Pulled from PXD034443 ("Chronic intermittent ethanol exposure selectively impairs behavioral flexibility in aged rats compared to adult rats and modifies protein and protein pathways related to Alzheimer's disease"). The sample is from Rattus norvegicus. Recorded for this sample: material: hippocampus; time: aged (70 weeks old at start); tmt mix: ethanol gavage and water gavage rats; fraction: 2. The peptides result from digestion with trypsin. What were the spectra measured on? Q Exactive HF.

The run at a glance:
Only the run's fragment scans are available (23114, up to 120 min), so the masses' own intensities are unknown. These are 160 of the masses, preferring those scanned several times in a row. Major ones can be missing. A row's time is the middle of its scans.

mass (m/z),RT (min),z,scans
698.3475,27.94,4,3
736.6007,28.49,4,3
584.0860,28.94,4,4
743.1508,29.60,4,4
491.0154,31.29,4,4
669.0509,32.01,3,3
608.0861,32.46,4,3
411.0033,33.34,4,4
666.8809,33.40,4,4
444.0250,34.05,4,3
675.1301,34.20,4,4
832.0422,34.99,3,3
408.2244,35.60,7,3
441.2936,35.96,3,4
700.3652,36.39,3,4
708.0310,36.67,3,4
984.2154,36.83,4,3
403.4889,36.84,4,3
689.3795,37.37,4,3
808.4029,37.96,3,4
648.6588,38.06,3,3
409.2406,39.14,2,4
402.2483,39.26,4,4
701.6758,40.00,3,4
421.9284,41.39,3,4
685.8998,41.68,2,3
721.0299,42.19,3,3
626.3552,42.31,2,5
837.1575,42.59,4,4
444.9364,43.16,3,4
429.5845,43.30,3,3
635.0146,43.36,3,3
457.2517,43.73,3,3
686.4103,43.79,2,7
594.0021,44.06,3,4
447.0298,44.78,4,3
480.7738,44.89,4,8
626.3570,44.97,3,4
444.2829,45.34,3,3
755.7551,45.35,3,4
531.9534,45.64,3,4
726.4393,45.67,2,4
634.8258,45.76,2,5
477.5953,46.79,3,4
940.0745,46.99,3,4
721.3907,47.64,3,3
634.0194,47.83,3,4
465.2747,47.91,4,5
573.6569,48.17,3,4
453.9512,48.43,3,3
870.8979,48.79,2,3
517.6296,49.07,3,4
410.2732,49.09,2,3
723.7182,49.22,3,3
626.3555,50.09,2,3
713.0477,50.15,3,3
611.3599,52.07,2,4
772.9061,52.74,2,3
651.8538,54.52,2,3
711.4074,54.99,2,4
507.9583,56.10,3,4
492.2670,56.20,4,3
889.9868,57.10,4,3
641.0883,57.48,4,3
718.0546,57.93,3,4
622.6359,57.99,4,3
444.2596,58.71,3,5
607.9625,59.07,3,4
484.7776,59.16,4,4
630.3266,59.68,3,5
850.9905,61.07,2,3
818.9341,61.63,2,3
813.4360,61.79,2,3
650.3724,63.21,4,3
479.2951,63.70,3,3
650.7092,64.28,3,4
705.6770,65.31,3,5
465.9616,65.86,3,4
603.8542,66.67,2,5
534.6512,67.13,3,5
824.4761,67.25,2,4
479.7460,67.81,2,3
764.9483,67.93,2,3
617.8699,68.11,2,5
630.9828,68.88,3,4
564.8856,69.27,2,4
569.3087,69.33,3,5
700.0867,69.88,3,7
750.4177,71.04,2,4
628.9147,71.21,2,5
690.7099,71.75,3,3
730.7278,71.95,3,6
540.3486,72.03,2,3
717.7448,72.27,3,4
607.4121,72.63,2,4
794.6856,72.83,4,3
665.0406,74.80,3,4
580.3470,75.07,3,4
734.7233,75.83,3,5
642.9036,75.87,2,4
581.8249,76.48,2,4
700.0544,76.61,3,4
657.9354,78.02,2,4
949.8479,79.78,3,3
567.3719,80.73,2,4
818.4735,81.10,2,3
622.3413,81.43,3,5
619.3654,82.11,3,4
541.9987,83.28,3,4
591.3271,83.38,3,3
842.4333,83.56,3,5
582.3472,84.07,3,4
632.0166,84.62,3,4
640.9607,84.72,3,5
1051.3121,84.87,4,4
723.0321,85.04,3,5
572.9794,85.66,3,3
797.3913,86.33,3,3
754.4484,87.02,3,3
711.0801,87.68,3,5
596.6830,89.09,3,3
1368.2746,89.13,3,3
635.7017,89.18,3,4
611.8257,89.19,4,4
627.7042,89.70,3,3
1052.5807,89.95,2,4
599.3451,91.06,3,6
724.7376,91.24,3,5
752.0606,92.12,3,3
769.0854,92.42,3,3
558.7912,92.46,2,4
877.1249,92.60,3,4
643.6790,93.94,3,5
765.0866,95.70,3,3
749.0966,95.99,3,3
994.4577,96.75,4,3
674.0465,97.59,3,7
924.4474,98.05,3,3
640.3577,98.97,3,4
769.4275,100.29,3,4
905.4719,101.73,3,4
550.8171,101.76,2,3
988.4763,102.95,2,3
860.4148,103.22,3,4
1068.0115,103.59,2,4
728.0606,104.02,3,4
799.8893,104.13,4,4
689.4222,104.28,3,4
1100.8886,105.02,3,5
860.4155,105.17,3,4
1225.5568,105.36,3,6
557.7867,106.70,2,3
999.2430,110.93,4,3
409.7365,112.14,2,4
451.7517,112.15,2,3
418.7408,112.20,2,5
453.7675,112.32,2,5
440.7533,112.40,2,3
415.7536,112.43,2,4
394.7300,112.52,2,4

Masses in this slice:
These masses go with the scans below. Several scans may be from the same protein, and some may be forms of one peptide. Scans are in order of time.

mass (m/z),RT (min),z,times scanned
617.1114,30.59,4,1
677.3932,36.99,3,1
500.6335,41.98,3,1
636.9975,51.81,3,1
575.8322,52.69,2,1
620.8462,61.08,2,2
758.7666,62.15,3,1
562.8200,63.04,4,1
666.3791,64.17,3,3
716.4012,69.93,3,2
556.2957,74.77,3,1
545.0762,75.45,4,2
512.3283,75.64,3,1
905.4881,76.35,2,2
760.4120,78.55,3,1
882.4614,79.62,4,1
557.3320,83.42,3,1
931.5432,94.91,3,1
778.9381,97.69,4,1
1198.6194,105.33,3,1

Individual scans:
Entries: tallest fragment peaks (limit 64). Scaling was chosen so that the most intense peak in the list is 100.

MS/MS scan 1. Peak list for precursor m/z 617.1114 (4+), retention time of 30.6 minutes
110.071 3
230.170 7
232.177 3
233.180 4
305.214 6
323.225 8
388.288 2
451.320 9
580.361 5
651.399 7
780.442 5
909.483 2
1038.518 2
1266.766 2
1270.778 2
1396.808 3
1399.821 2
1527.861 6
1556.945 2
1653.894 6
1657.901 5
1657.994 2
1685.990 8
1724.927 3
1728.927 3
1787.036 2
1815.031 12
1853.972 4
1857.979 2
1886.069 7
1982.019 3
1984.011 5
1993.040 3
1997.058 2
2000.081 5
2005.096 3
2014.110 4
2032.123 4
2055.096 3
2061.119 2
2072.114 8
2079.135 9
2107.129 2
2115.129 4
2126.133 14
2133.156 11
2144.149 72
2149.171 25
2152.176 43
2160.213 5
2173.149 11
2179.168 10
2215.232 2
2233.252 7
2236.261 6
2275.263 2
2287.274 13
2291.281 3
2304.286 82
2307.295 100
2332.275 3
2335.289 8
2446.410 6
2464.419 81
Fragment matches:
- y1+, 451.320
- y2+, 580.361
- y3+, 651.399
- y4+, 780.442
- y5+, 909.483
- y6+, 1038.518
- y9+, 1728.927
- b5+, 1556.945
- b6+, 1685.990
- b7+, 1815.031
- b8+, 1886.069
- a6+, 1657.994
- a7+, 1787.036
- whole tag, 305.214
Peptide: [TMTpro]-K[TMTpro]K[TMTpro]EEEEEAEK[TMTpro]
Match probability: 90%

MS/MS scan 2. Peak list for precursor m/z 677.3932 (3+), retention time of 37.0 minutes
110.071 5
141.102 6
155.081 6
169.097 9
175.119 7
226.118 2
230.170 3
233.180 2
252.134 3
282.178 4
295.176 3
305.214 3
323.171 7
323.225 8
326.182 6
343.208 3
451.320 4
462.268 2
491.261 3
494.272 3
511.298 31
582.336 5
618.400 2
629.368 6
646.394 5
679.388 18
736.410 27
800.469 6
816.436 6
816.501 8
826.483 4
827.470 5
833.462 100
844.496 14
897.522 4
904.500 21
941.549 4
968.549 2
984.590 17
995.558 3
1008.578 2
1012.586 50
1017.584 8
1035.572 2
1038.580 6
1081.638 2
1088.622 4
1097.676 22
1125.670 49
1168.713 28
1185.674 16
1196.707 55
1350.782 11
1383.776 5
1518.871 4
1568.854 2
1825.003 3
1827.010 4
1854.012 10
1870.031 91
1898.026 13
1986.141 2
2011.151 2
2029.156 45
Fragment matches:
- y1+, 175.119
- y3+, 343.208
- y5+, 511.298
- y6+, 582.336
- y7+, 679.388
- y8+, 736.410
- y9+, 833.462
- y10+, 904.500
- y11+, 1017.584
- y12+, 1088.622
- y13+, 1185.674
- y15+, 1383.776
- y17+, 1568.854
- b3+, 646.394
- b5+, 844.496
- b6+, 941.549
- b7+, 1012.586
- b8+, 1125.670
- b9+, 1196.707
- b11+, 1350.782
- b13+, 1518.871
- y3-NH3+, 326.182
- y5-NH3+, 494.272
- y9-NH3+, 816.436
- b3-NH3+, 629.368
- b5-H2O+, 826.483
- b5-NH3+, 827.470
- b6-H2O++, 462.268
- b7-NH3+, 995.558
- a3+, 618.400
- a5+, 816.501
- a7+, 984.590
- a8+, 1097.676
- a9+, 1168.713
- parent+, 2029.156
- int PA-CO, 141.102
- int PG, 155.081
- int PA, 169.097
- int QP, 226.118
- int PGP, 252.134
- int APGP, 323.171
- int PGPAPA, 491.261
- whole tag, 305.214
Peptide: [TMTpro]-RGQPTPALAPGPAPAPAR via the M+1 peak
Match probability: 99%

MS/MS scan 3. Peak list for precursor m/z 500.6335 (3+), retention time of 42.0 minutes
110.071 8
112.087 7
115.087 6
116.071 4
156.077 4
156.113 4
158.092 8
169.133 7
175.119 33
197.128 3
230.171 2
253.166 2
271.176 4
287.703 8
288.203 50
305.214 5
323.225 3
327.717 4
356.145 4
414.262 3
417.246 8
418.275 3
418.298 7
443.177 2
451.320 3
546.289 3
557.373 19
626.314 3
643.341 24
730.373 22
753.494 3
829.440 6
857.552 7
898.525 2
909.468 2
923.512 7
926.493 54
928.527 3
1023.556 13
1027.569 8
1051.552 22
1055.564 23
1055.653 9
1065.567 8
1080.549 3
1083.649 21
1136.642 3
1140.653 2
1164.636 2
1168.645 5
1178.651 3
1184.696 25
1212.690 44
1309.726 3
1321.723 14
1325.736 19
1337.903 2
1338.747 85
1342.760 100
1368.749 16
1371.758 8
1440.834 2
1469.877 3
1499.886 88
Fragment matches:
- y1+, 175.119
- y2+, 288.203
- y3+, 417.246
- y4+, 546.289
- y5+, 643.341
- y6+, 730.373
- y7+, 829.440
- y8+, 926.493
- b1+, 418.298
- b2++, 287.703
- b5+, 857.552
- b7+, 1083.649
- b8+, 1212.690
- y1-NH3+, 158.092
- y2-NH3+, 271.176
- y5-NH3+, 626.314
- y8-NH3+, 909.468
- y9-NH3+, 1065.567
- b2-NH3+, 557.373
- b3-NH3++, 327.717
- b4-NH3+, 753.494
- a7+, 1055.653
- a8+, 1184.696
- parent+, 1499.886
- int PEE, 356.145
- int SPEE, 443.177
- immonium R-NH3, 112.087
- whole tag, 305.214
Peptide: [TMTpro]-LRPVSPEEIR
Match probability: 99%

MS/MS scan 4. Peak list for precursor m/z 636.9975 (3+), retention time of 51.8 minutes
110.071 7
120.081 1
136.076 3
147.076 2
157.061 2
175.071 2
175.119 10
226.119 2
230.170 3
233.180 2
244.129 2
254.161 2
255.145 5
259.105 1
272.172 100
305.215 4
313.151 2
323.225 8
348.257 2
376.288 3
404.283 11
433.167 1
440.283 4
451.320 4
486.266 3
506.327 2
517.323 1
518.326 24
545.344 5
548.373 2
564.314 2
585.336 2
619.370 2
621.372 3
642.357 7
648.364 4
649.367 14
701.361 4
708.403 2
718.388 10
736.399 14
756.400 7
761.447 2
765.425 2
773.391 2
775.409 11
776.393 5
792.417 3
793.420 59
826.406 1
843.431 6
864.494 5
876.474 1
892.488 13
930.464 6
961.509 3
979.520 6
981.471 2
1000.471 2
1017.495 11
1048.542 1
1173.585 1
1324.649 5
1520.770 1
Fragment matches:
- y1+, 175.119
- y2+, 272.172
- y4+, 486.266
- y5+, 585.336
- y6+, 642.357
- y7+, 756.400
- y8+, 843.431
- y9+, 930.464
- y10+, 1017.495
- y12+, 1173.585
- b1+, 404.283
- b2+, 518.326
- b3+, 649.367
- b4+, 736.399
- b5+, 793.420
- b6+, 892.488
- b7+, 979.520
- b11+, 1324.649
- y2-H2O+, 254.161
- y2-NH3+, 255.145
- y8-NH3+, 826.406
- y10-NH3+, 1000.471
- b4-H2O+, 718.388
- b5-H2O+, 775.409
- b5-NH3+, 776.393
- b7-H2O+, 961.509
- b8-H2O+, 1048.542
- a1+, 376.288
- a3+, 621.372
- a4+, 708.403
- a5+, 765.425
- a6+, 864.494
- int SS-CO, 147.076
- int SS-H2O, 157.061
- int SS, 175.071
- int SGV-H2O, 226.119
- int SGV, 244.129
- int SNG, 259.105
- whole tag, 305.215
Peptide: [TMTpro]-VNMSGVSSSNGVVDPR
Match probability: 99%

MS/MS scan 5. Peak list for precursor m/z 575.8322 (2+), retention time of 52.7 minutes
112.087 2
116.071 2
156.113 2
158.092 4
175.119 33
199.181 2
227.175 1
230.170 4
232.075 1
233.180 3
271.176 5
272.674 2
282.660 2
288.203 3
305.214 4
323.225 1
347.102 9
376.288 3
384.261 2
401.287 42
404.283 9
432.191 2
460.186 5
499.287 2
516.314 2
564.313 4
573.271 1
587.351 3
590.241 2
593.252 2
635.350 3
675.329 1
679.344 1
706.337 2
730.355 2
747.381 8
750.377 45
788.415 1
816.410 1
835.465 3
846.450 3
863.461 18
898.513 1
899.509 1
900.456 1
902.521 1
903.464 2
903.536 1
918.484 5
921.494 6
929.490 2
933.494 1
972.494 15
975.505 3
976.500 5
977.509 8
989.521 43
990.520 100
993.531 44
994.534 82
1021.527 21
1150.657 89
Fragment matches:
- y1+, 175.119
- y2+, 288.203
- y3+, 401.287
- y4+, 516.314
- y5+, 587.351
- y6+, 747.381
- b1+, 404.283
- b2+, 564.313
- b3+, 635.350
- b4+, 750.377
- b5+, 863.461
- y1-NH3+, 158.092
- y2-NH3+, 271.176
- y3-NH3+, 384.261
- y4-NH3+, 499.287
- y6-NH3+, 730.355
- a1+, 376.288
- a5+, 835.465
- parent+, 1150.657
- int C[Carbamidomethyl]AD, 347.102
- int C[Carbamidomethyl]ADL, 460.186
- immonium R-NH3, 112.087
- whole tag, 305.214
Peptide: [TMTpro]-VC[Carbamidomethyl]ADLIR
Match probability: 99%

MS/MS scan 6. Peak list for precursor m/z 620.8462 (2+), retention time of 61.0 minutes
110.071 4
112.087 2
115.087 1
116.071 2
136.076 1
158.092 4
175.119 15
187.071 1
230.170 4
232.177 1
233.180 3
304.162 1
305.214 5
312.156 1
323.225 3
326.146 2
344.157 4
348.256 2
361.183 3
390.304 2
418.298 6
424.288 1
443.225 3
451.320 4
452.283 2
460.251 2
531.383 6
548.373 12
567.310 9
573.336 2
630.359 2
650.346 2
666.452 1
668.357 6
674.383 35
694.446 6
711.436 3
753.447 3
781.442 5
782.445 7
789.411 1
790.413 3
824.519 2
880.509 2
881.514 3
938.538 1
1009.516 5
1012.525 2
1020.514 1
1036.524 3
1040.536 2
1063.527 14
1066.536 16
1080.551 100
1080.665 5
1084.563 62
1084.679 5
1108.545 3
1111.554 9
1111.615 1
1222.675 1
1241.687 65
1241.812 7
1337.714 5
Fragment matches:
- y1+, 175.119
- y2+, 304.162
- y3+, 361.183
- y4+, 460.251
- y5+, 573.336
- y6+, 674.383
- y7+, 789.411
- b1+, 452.283
- b2+, 567.310
- b3+, 668.357
- b4+, 781.442
- b5+, 880.509
- y1-NH3+, 158.092
- y3-NH3+, 344.157
- y4-NH3+, 443.225
- b3-H2O+, 650.346
- a1+, 424.288
- a4+, 753.447
- immonium R-NH3, 112.087
- whole tag, 305.214
Peptide: [TMTpro]-FDTLVGER
Match probability: 99%

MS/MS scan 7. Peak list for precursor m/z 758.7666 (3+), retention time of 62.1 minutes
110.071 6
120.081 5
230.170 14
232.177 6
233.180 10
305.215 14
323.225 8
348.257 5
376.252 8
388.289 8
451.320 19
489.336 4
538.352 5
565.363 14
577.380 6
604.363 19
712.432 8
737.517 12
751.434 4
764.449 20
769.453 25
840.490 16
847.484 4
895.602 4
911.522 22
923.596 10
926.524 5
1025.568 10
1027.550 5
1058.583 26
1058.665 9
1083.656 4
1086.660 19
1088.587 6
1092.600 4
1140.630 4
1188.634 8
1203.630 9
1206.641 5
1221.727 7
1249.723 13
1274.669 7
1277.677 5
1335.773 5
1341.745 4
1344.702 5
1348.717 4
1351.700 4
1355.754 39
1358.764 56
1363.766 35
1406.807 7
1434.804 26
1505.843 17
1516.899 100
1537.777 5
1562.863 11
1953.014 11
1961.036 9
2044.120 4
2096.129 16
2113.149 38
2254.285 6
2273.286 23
Fragment matches:
- y1+, 451.320
- y2+, 565.363
- y3+, 712.432
- y4+, 769.453
- y5+, 840.490
- y6+, 911.522
- y7+, 1025.568
- y8+, 1188.634
- y9+, 1351.700
- y10+, 1537.777
- b1+, 737.517
- b2+, 923.596
- b3+, 1086.660
- b4+, 1249.723
- b5+, 1363.766
- b6+, 1434.804
- b7+, 1505.843
- b8+, 1562.863
- a2+, 895.602
- a3+, 1058.665
- a4+, 1221.727
- a5+, 1335.773
- a6+, 1406.807
- immonium F, 120.081
- whole tag, 305.215
Peptide: [TMTpro]-K[TMTpro]WYYNAAGFNK[TMTpro]
Match probability: 99%

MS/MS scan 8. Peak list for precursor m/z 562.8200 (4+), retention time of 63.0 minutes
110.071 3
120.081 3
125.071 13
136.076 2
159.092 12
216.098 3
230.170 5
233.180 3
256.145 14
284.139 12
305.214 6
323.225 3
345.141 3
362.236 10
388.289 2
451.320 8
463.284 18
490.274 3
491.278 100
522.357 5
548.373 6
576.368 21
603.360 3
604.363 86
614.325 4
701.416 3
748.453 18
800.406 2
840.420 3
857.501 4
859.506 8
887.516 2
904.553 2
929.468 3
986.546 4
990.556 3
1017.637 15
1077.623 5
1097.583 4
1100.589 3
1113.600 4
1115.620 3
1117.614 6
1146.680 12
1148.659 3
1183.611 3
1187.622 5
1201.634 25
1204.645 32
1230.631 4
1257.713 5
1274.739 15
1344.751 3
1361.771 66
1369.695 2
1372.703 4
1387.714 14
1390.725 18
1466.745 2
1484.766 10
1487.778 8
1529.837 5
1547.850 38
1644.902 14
Fragment matches:
- y1+, 451.320
- y2+, 522.357
- y4+, 748.453
- y5+, 904.553
- y6+, 1017.637
- y7+, 1146.680
- y8+, 1274.739
- y9+, 1361.771
- y10+, 1547.850
- y11+, 1644.902
- b1+, 362.236
- b2+, 491.278
- b3+, 604.363
- b4+, 701.416
- y8-NH3+, 1257.713
- y9-NH3+, 1344.751
- y10-H2O+, 1529.837
- a2+, 463.284
- a3+, 576.368
- int SQ, 216.098
- int PW-CO, 256.145
- int PW, 284.139
- int SQE, 345.141
- immonium W, 159.092
- whole tag, 305.214
Peptide: [TMTpro]-GEIPWSQELRPEAK[TMTpro]
Match probability: 99%

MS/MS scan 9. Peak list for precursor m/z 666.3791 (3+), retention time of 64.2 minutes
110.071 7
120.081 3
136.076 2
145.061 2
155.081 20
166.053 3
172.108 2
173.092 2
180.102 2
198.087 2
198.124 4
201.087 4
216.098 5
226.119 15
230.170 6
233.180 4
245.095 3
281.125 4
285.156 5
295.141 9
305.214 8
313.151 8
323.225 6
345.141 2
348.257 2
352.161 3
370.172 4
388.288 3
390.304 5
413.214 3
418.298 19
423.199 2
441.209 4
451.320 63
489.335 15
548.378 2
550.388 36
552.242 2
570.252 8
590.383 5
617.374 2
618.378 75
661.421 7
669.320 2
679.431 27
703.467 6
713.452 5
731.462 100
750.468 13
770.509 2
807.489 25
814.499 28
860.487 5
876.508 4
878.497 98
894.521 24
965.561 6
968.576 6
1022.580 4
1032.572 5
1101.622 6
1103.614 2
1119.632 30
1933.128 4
Fragment matches:
- y1+, 451.320
- y2+, 550.388
- y3+, 679.431
- y4+, 750.468
- y5+, 807.489
- y6+, 894.521
- y7+, 965.561
- y8+, 1022.580
- y9+, 1119.632
- b1+, 418.298
- b2+, 489.335
- b3+, 618.378
- b4+, 731.462
- b5+, 878.497
- b7+, 1032.572
- b8+, 1103.614
- y3-H2O+, 661.421
- y6-H2O+, 876.508
- y9-H2O+, 1101.622
- b4-H2O+, 713.452
- b5-CH4SO+, 814.499
- b5-H2O+, 860.487
- b7-CH4SO+, 968.576
- a1+, 390.304
- a3+, 590.383
- a4+, 703.467
- int SG, 145.061
- int PG, 155.081
- int AE-CO, 173.092
- int GAS-H2O, 198.087
- int AE, 201.087
- int GAS, 216.098
- int PGA, 226.119
- int M[Oxidation]P, 245.095
- int PGAS, 313.151
- int SGAE, 345.141
- int PGASG, 370.172
- int PGASGA, 441.209
- whole tag, 305.214
Peptide: [TMTpro]-IAELM[Oxidation]PGASGAEVK[TMTpro]
Match probability: 99%

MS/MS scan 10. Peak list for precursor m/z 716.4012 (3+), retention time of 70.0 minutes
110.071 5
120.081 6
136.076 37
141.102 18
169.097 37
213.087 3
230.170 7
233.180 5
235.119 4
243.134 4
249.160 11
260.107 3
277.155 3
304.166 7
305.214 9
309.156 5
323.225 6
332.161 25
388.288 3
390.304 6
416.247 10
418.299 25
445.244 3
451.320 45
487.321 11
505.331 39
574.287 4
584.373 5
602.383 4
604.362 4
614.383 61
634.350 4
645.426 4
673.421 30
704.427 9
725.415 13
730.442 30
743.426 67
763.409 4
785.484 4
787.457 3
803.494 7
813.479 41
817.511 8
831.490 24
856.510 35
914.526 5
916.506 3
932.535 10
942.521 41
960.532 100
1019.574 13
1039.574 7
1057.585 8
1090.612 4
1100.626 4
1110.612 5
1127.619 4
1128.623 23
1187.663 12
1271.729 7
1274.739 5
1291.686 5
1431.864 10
Fragment matches:
- y1+, 451.320
- y2+, 614.383
- y3+, 743.426
- y4+, 856.510
- y5+, 1019.574
- y6+, 1090.612
- y7+, 1187.663
- b1+, 418.299
- b2+, 505.331
- b3+, 602.383
- b4+, 673.421
- b5+, 730.442
- b6+, 831.490
- b7+, 960.532
- b8+, 1057.585
- b9+, 1128.623
- b10+, 1291.686
- y3-H2O+, 725.415
- b2-H2O+, 487.321
- b3-H2O+, 584.373
- b6-H2O+, 813.479
- b7-H2O+, 942.521
- b8-H2O+, 1039.574
- b9-H2O+, 1110.612
- a1+, 390.304
- a4+, 645.426
- a6+, 803.494
- a7+, 932.535
- a9+, 1100.626
- int PA-CO, 141.102
- int PA, 169.097
- int IE, 243.134
- int YI-CO, 249.160
- int YI, 277.155
- int PAY, 332.161
- int PAYI, 445.244
- int PAYIE, 574.287
- immonium Y, 136.076
- whole tag, 305.214
Peptide: [TMTpro]-ISPAGTEPAYIEYK[TMTpro]
Match probability: 99%

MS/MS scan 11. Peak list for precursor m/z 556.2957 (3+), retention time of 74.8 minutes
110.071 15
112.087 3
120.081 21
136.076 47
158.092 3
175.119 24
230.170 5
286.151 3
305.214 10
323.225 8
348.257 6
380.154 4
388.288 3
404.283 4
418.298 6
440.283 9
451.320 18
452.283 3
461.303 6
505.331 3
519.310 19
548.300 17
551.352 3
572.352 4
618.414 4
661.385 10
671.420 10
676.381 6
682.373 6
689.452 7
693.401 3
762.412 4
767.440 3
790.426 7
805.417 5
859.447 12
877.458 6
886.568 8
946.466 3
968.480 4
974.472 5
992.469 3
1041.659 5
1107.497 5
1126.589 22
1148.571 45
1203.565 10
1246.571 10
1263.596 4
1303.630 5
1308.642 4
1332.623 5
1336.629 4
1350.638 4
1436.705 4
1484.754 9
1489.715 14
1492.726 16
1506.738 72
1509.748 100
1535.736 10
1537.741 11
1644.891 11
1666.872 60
Fragment matches:
- y1+, 175.119
- y5+, 572.352
- y6+, 671.420
- y9+, 1148.571
- y10+, 1263.596
- b1+, 404.283
- b2+, 519.310
- b3+, 682.373
- y1-NH3+, 158.092
- y2-NH3+, 286.151
- y7-NH3+, 805.417
- y8-NH3+, 968.480
- y10-NH3+, 1246.571
- parent+, 1666.872
- immonium R-NH3, 112.087
- immonium Y, 136.076
- whole tag, 305.214
Peptide: [TMTpro]-VDYYEVLGVQR, carrying a sodium ion in place of a proton (+21.982 Da) at an undetermined site
Match probability: 90%

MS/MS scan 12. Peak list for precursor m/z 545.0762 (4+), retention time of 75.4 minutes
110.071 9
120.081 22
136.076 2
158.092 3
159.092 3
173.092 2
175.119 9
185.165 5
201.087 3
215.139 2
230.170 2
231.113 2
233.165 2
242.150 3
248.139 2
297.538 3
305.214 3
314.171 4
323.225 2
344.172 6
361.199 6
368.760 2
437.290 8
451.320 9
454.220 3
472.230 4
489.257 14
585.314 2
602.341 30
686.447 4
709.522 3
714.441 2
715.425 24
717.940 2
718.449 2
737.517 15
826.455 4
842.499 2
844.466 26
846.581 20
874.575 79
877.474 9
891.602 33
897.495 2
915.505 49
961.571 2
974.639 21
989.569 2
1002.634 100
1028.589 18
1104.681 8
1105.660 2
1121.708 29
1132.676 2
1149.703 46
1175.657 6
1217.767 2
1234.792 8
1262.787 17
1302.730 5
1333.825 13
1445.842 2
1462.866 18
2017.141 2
Fragment matches:
- y1+, 175.119
- y2+, 361.199
- y3+, 489.257
- y4+, 602.341
- y5+, 715.425
- y6+, 844.466
- y7+, 915.505
- y8+, 1028.589
- y9+, 1175.657
- b1+, 737.517
- b2+, 874.575
- b3+, 1002.634
- b4+, 1149.703
- b5+, 1262.787
- b6+, 1333.825
- b7+, 1462.866
- y1-NH3+, 158.092
- y2-NH3+, 344.172
- y3-NH3+, 472.230
- y4-NH3+, 585.314
- y6-H2O+, 826.455
- y7-H2O+, 897.495
- b4-NH3+, 1132.676
- b7-NH3+, 1445.842
- a1+, 709.522
- a2+, 846.581
- a3+, 974.639
- a4+, 1121.708
- a5+, 1234.792
- int AE-CO, 173.092
- int AE, 201.087
- int LQ, 242.150
- int LAE, 314.171
- immonium H, 110.071
- immonium F, 120.081
- immonium W, 159.092
- whole tag, 305.214
Peptide: [TMTpro]-K[TMTpro]HQFLAEILQWR
Match probability: 99%

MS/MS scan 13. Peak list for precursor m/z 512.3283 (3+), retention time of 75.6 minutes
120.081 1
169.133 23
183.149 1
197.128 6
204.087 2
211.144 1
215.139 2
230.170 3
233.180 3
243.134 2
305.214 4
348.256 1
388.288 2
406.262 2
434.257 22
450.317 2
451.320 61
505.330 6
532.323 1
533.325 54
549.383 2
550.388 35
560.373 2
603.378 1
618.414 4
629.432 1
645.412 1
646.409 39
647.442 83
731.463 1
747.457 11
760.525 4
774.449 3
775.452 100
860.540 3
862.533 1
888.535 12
Fragment matches:
- y1+, 451.320
- y2+, 550.388
- y3+, 647.442
- y4+, 760.525
- b1+, 434.257
- b2+, 533.325
- b3+, 646.409
- b4+, 775.452
- b5+, 888.535
- y3-H2O+, 629.432
- a1+, 406.262
- a2+, 505.330
- a3+, 618.414
- a4+, 747.457
- a5+, 860.540
- int PV-CO, 169.133
- int LP-CO, 183.149
- int PV, 197.128
- int LP, 211.144
- int IE-CO, 215.139
- int IE, 243.134
- whole tag, 305.214
Peptide: [TMTpro]-EVIELPVK[TMTpro]
Match probability: 99%

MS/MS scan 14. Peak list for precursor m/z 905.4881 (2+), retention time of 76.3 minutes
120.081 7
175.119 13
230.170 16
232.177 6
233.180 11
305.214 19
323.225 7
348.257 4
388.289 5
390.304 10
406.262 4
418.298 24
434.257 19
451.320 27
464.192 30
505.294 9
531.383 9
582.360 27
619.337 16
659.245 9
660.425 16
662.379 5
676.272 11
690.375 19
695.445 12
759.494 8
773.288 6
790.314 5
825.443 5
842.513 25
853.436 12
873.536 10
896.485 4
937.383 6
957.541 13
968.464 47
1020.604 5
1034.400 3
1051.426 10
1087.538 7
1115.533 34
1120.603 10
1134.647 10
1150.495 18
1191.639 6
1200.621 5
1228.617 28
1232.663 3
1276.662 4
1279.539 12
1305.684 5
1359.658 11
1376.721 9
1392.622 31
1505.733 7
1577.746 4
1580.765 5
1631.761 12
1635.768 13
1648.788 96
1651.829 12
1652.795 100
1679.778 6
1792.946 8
Fragment matches:
- y1+, 451.320
- y2+, 582.360
- y3+, 695.445
- y4+, 842.513
- y5+, 957.541
- y6+, 1120.603
- y7+, 1191.639
- y8+, 1305.684
- y9+, 1376.721
- b1+, 434.257
- b2+, 505.294
- b3+, 619.337
- b4+, 690.375
- b5+, 853.436
- b6+, 968.464
- b7+, 1115.533
- b8+, 1228.617
- b9+, 1359.658
- a1+, 406.262
- a4+, 662.379
- a5+, 825.443
- a7+, 1087.538
- a8+, 1200.621
- parent-H2O++, 896.485
- immonium F, 120.081
- whole tag, 305.214
Peptide: [TMTpro]-EANAYDFIMK[TMTpro]
Match probability: 99%

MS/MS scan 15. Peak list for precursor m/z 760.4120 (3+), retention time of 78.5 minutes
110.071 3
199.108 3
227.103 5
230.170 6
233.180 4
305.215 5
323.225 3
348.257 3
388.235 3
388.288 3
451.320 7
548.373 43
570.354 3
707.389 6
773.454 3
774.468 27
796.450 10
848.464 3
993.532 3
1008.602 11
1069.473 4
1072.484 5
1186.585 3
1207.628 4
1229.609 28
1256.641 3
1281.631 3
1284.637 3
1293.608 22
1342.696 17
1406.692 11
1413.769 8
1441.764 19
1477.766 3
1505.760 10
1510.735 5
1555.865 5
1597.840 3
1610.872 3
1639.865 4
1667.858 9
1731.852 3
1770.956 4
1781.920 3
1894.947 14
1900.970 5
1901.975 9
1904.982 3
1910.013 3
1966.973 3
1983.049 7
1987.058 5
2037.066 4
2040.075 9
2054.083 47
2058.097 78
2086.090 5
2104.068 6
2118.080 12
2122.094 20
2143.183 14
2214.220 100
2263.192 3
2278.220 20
Fragment matches:
- y1+, 451.320
- y2+, 548.373
- y4+, 774.468
- y11+, 1555.865
- y13+, 1770.956
- b7+, 993.532
- b9+, 1293.608
- b10+, 1406.692
- b11+, 1505.760
- b13+, 1731.852
- y14-NH3+, 1900.970
- b9-CH4SO+, 1229.609
- b10-CH4SO+, 1342.696
- b11-CH4SO+, 1441.764
- b13-CH4SO+, 1667.858
- a11+, 1477.766
- whole tag, 305.215
- y14-NH3+ isotope, 1901.975
Peptide: [TMTpro]-GM[Oxidation]NTLVGYDLVPEPK[TMTpro], carrying a sodium ion in place of a proton (+21.982 Da) at an undetermined site
Match probability: 90%

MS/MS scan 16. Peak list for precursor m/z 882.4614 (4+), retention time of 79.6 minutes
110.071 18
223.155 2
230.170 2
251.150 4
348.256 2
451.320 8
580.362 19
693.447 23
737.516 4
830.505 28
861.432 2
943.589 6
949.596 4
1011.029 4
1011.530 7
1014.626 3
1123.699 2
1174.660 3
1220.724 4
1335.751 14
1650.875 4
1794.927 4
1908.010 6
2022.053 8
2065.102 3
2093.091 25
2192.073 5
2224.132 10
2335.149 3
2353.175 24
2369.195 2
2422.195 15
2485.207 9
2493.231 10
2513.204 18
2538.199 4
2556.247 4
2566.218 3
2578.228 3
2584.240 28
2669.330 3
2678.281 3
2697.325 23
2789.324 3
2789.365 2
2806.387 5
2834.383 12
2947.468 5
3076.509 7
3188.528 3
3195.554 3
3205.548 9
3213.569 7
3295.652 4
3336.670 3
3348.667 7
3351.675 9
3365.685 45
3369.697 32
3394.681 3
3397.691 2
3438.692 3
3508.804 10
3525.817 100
Fragment matches:
- y1+, 451.320
- y2+, 580.362
- y3+, 693.447
- y4+, 830.505
- y5+, 943.589
- y6+, 1014.626
- y7+, 1174.660
- y16+, 2192.073
- y19+, 2578.228
- b1+, 737.516
- b3+, 949.596
- b5+, 1220.724
- b6+, 1335.751
- b8+, 1650.875
- b10+, 1794.927
- b11+, 1908.010
- b12+, 2022.053
- b12++, 1011.530
- b13+, 2093.091
- b14+, 2224.132
- b15+, 2353.175
- b16+, 2513.204
- b17+, 2584.240
- b18+, 2697.325
- b19+, 2834.383
- b20+, 2947.468
- b21+, 3076.509
- b15-H2O+, 2335.149
- b17-H2O+, 2566.218
- a13+, 2065.102
- a16+, 2485.207
- a17+, 2556.247
- a18+, 2669.330
- a19+, 2806.387
- int LH-CO, 223.155
- int LH, 251.150
- immonium H, 110.071
Peptide: [TMTpro]-K[TMTpro]PDRDDWESGLNAMEC[Carbamidomethyl]ALHLEK[TMTpro]
Match probability: 99%

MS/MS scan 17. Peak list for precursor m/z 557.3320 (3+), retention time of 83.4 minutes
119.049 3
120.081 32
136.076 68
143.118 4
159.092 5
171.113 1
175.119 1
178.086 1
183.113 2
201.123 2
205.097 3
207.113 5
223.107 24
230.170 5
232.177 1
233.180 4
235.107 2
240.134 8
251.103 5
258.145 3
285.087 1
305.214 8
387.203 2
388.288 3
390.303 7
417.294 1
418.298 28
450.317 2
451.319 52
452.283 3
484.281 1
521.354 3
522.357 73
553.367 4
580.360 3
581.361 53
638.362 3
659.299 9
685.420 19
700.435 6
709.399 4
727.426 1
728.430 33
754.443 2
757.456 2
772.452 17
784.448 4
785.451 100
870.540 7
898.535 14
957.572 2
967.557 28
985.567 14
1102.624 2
Fragment matches:
- y1+, 451.319
- y2+, 522.357
- y3+, 685.420
- y4+, 772.452
- b1+, 418.298
- b2+, 581.361
- b3+, 728.430
- b4+, 785.451
- b5+, 898.535
- b6+, 985.567
- y4-H2O+, 754.443
- b6-H2O+, 967.557
- a1+, 390.303
- a2+, 553.367
- a3+, 700.435
- a4+, 757.456
- a5+, 870.540
- a6+, 957.572
- int GL-CO, 143.118
- int GL, 171.113
- int LS-H2O, 183.113
- int LS, 201.123
- int FG, 205.097
- int YA-CO, 207.113
- int SY-CO, 223.107
- int YA, 235.107
- int GLS-H2O, 240.134
- int SY, 251.103
- int GLS, 258.145
- immonium F, 120.081
- immonium Y, 136.076
- whole tag, 305.214
Peptide: [TMTpro]-LYFGLSYAK[TMTpro]
Match probability: 99%

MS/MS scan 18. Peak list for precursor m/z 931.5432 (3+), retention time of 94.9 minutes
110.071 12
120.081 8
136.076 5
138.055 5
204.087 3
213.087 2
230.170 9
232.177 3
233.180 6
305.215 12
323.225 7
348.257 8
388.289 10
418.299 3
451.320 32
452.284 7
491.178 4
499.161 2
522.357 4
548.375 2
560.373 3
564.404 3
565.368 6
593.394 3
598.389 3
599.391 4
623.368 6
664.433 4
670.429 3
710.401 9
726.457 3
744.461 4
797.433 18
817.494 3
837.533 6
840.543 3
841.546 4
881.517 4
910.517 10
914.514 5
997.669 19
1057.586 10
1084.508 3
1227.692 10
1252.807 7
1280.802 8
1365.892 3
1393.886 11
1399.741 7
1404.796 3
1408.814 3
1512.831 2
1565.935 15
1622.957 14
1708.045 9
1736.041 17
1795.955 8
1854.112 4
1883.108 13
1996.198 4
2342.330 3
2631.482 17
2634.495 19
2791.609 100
Fragment matches:
- y1+, 451.320
- y3+, 623.368
- y4+, 710.401
- y5+, 797.433
- y6+, 910.517
- y7+, 1057.586
- y9+, 1227.692
- y11+, 1399.741
- y12+, 1512.831
- y14+, 1795.955
- b1+, 452.284
- b2+, 565.368
- b3+, 997.669
- b5+, 1280.802
- b6+, 1393.886
- b8+, 1565.935
- b9+, 1622.957
- b10+, 1736.041
- b11+, 1883.108
- b12+, 1996.198
- a5+, 1252.807
- a6+, 1365.892
- a10+, 1708.045
- immonium F, 120.081
- whole tag, 305.215
Peptide: [TMTpro]-FLK[TMTpro]PWLGDGLFLSSGDK[TMTpro]
Match probability: 99%

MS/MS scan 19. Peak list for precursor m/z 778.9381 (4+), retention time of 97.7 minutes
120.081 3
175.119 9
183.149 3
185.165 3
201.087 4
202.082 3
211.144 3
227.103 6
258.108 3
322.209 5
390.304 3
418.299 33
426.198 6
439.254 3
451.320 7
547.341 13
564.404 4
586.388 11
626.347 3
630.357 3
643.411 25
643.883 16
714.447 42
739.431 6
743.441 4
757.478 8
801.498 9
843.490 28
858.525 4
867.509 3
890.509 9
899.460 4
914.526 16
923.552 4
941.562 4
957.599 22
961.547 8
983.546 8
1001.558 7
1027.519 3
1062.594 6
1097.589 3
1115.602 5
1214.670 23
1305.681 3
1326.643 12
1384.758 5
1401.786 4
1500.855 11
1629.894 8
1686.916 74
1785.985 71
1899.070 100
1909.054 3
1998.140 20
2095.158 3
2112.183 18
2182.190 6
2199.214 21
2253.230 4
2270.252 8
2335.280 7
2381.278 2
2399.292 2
Fragment matches:
- y1+, 175.119
- y7+, 801.498
- y8+, 957.599
- y11++, 643.883
- y12+, 1401.786
- y13+, 1500.855
- y14+, 1629.894
- y15+, 1686.916
- y16+, 1785.985
- y17+, 1899.070
- y18+, 1998.140
- y19+, 2112.183
- y20+, 2199.214
- y21+, 2270.252
- y22+, 2399.292
- b1+, 418.299
- b3+, 586.388
- b4+, 643.411
- b5+, 714.447
- b6+, 843.490
- b7+, 914.526
- b8+, 1001.558
- b9+, 1115.602
- b10+, 1214.670
- y12-NH3+, 1384.758
- y19-NH3+, 2095.158
- y20-NH3+, 2182.190
- y21-NH3+, 2253.230
- y22-H2O+, 2381.278
- b8-H2O+, 983.546
- b9-H2O+, 1097.589
- a1+, 390.304
- int PI-CO, 183.149
- int AE, 201.087
- int SN, 202.082
- int PI, 211.144
- int GAE, 258.108
- int PAGAE, 426.198
- immonium F, 120.081
Peptide: [TMTpro]-IPAGAEASNVLVGEVDTLDRPIVAFVR
Match probability: 99%

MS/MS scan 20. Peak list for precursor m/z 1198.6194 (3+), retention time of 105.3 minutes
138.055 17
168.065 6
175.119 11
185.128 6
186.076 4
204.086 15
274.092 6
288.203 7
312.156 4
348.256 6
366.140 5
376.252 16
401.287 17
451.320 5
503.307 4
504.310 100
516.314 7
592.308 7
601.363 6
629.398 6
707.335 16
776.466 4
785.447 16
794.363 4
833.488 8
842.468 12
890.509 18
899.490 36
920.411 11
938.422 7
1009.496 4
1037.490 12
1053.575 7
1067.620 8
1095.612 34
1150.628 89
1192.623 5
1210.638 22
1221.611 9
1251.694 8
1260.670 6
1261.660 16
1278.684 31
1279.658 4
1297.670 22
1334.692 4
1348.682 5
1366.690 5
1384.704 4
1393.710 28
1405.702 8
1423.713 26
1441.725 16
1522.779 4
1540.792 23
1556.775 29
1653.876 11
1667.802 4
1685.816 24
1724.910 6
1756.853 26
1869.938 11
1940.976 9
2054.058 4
Fragment matches:
- y1+, 175.119
- y2+, 288.203
- y3+, 401.287
- y4+, 516.314
- y5+, 629.398
- y6+, 776.466
- y7+, 833.488
- y8+, 890.509
- y9+, 1053.575
- y10+, 1150.628
- y11+, 1278.684
- y12+, 1393.710
- y13+, 1556.775
- y14+, 1685.816
- y15+, 1756.853
- y16+, 1869.938
- y17+, 1940.976
- y18+, 2054.058
- b1+, 376.252
- b2+, 504.310
- b3+, 601.363
- b5+, 785.447
- b6+, 842.468
- b7+, 899.490
- b9+, 1095.612
- b10+, 1210.638
- b11+, 1297.670
- b12+, 1384.704
- b13+, 1441.725
- b14+, 1540.792
- b15+, 1653.876
- b16+, 1724.910
- y11-H2O+, 1260.670
- y11-NH3+, 1261.660
- y14-H2O+, 1667.802
- b11-H2O+, 1279.658
- b12-H2O+, 1366.690
- b13-H2O+, 1423.713
- b14-H2O+, 1522.779
- a1+, 348.256
- a9+, 1067.620
- int LA, 185.128
- int PVN[Deamidated], 312.156
Peptide: [TMTpro]-AQPPSGGPVN[Deamidated]SSGVLALAEYDQPYGGFLDILR
Match probability: 99%

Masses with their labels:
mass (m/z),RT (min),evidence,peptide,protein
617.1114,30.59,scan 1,[TMTpro]-K[TMTpro]K[TMTpro]EEEEEAEK[TMTpro],Slc4a8
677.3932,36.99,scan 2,[TMTpro]-RGQPTPALAPGPAPAPAR via the M+1 peak,Dnajb6
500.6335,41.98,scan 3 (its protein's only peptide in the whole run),[TMTpro]-LRPVSPEEIR,Spire1 (rests on one peptide)
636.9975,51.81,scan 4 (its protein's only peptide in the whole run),[TMTpro]-VNMSGVSSSNGVVDPR,Ube2v1l1 (rests on one peptide)
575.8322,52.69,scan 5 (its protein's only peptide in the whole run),[TMTpro]-VC[Carbamidomethyl]ADLIR,Rps20 (rests on one peptide)
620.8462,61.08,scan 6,[TMTpro]-FDTLVGER,Abcb1a
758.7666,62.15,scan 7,[TMTpro]-K[TMTpro]WYYNAAGFNK[TMTpro],Uqcrb
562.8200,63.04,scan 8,[TMTpro]-GEIPWSQELRPEAK[TMTpro],Pdpk1
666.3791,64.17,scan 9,[TMTpro]-IAELM[Oxidation]PGASGAEVK[TMTpro],Psmc5
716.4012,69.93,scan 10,[TMTpro]-ISPAGTEPAYIEYK[TMTpro],Dip2b
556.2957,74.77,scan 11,[TMTpro]-VDYYEVLGVQR with a sodium ion in place of a proton (+21.982 Da); the site is not settled,Dnajb6
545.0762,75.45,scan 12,[TMTpro]-K[TMTpro]HQFLAEILQWR,Dip2b
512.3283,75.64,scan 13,[TMTpro]-EVIELPVK[TMTpro],Psmc5
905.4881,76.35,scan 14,[TMTpro]-EANAYDFIMK[TMTpro],Abcb1a (or a close relative)
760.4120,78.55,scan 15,"[TMTpro]-GM[Oxidation]NTLVGYDLVPEPK[TMTpro], carrying a sodium ion in place of a proton (+21.982 Da) at an undetermined site",Cox5a
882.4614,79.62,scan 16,[TMTpro]-K[TMTpro]PDRDDWESGLNAMEC[Carbamidomethyl]ALHLEK[TMTpro],Fth1-ps5
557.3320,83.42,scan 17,[TMTpro]-LYFGLSYAK[TMTpro],Pdpk1
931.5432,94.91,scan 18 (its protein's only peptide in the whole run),[TMTpro]-FLK[TMTpro]PWLGDGLFLSSGDK[TMTpro],Cyp4f5 (rests on one peptide)
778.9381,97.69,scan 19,[TMTpro]-IPAGAEASNVLVGEVDTLDRPIVAFVR,Slc4a8
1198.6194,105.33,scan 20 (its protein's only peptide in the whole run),[TMTpro]-AQPPSGGPVN[Deamidated]SSGVLALAEYDQPYGGFLDILR,Gak (rests on one peptide)

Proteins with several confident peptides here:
- Scans 1 and 19: 2 peptides of Electroneutral sodium bicarbonate exchanger 1 (Slc4a8, Q6RVG2). These scans cover residues 294-320 and 1021-1030 of its 1092 residues.
- Scans 2 and 11: 2 peptides of DnaJ homolog subfamily B member 6 (Dnajb6, Q6AYU3). These scans cover residues 2-12 and 246-263 of its 357 residues.
- Scans 6 and 14: 2 peptides of P-type phospholipid transporter (Abcb1a, A0A9K3Y745). These scans cover residues 498-507 and 512-519 of its 1272 residues. 1 of the peptides could also come from a close relative.
- Scans 8 and 17: 2 peptides of 3-phosphoinositide-dependent protein kinase 1 (Pdpk1, O55173). These scans cover residues 158-166 and 499-512 of its 559 residues.
- Scans 9 and 13: 2 peptides of 26S proteasome regulatory subunit 8 (Psmc5, P62198). These scans cover residues 163-170 and 347-360 of its 406 residues.
- Scans 10 and 12: 2 peptides of Disco-interacting protein 2 homolog B (Dip2b, A0ABK0M0J6). These scans cover residues 503-516 and 1029-1040 of its 1618 residues.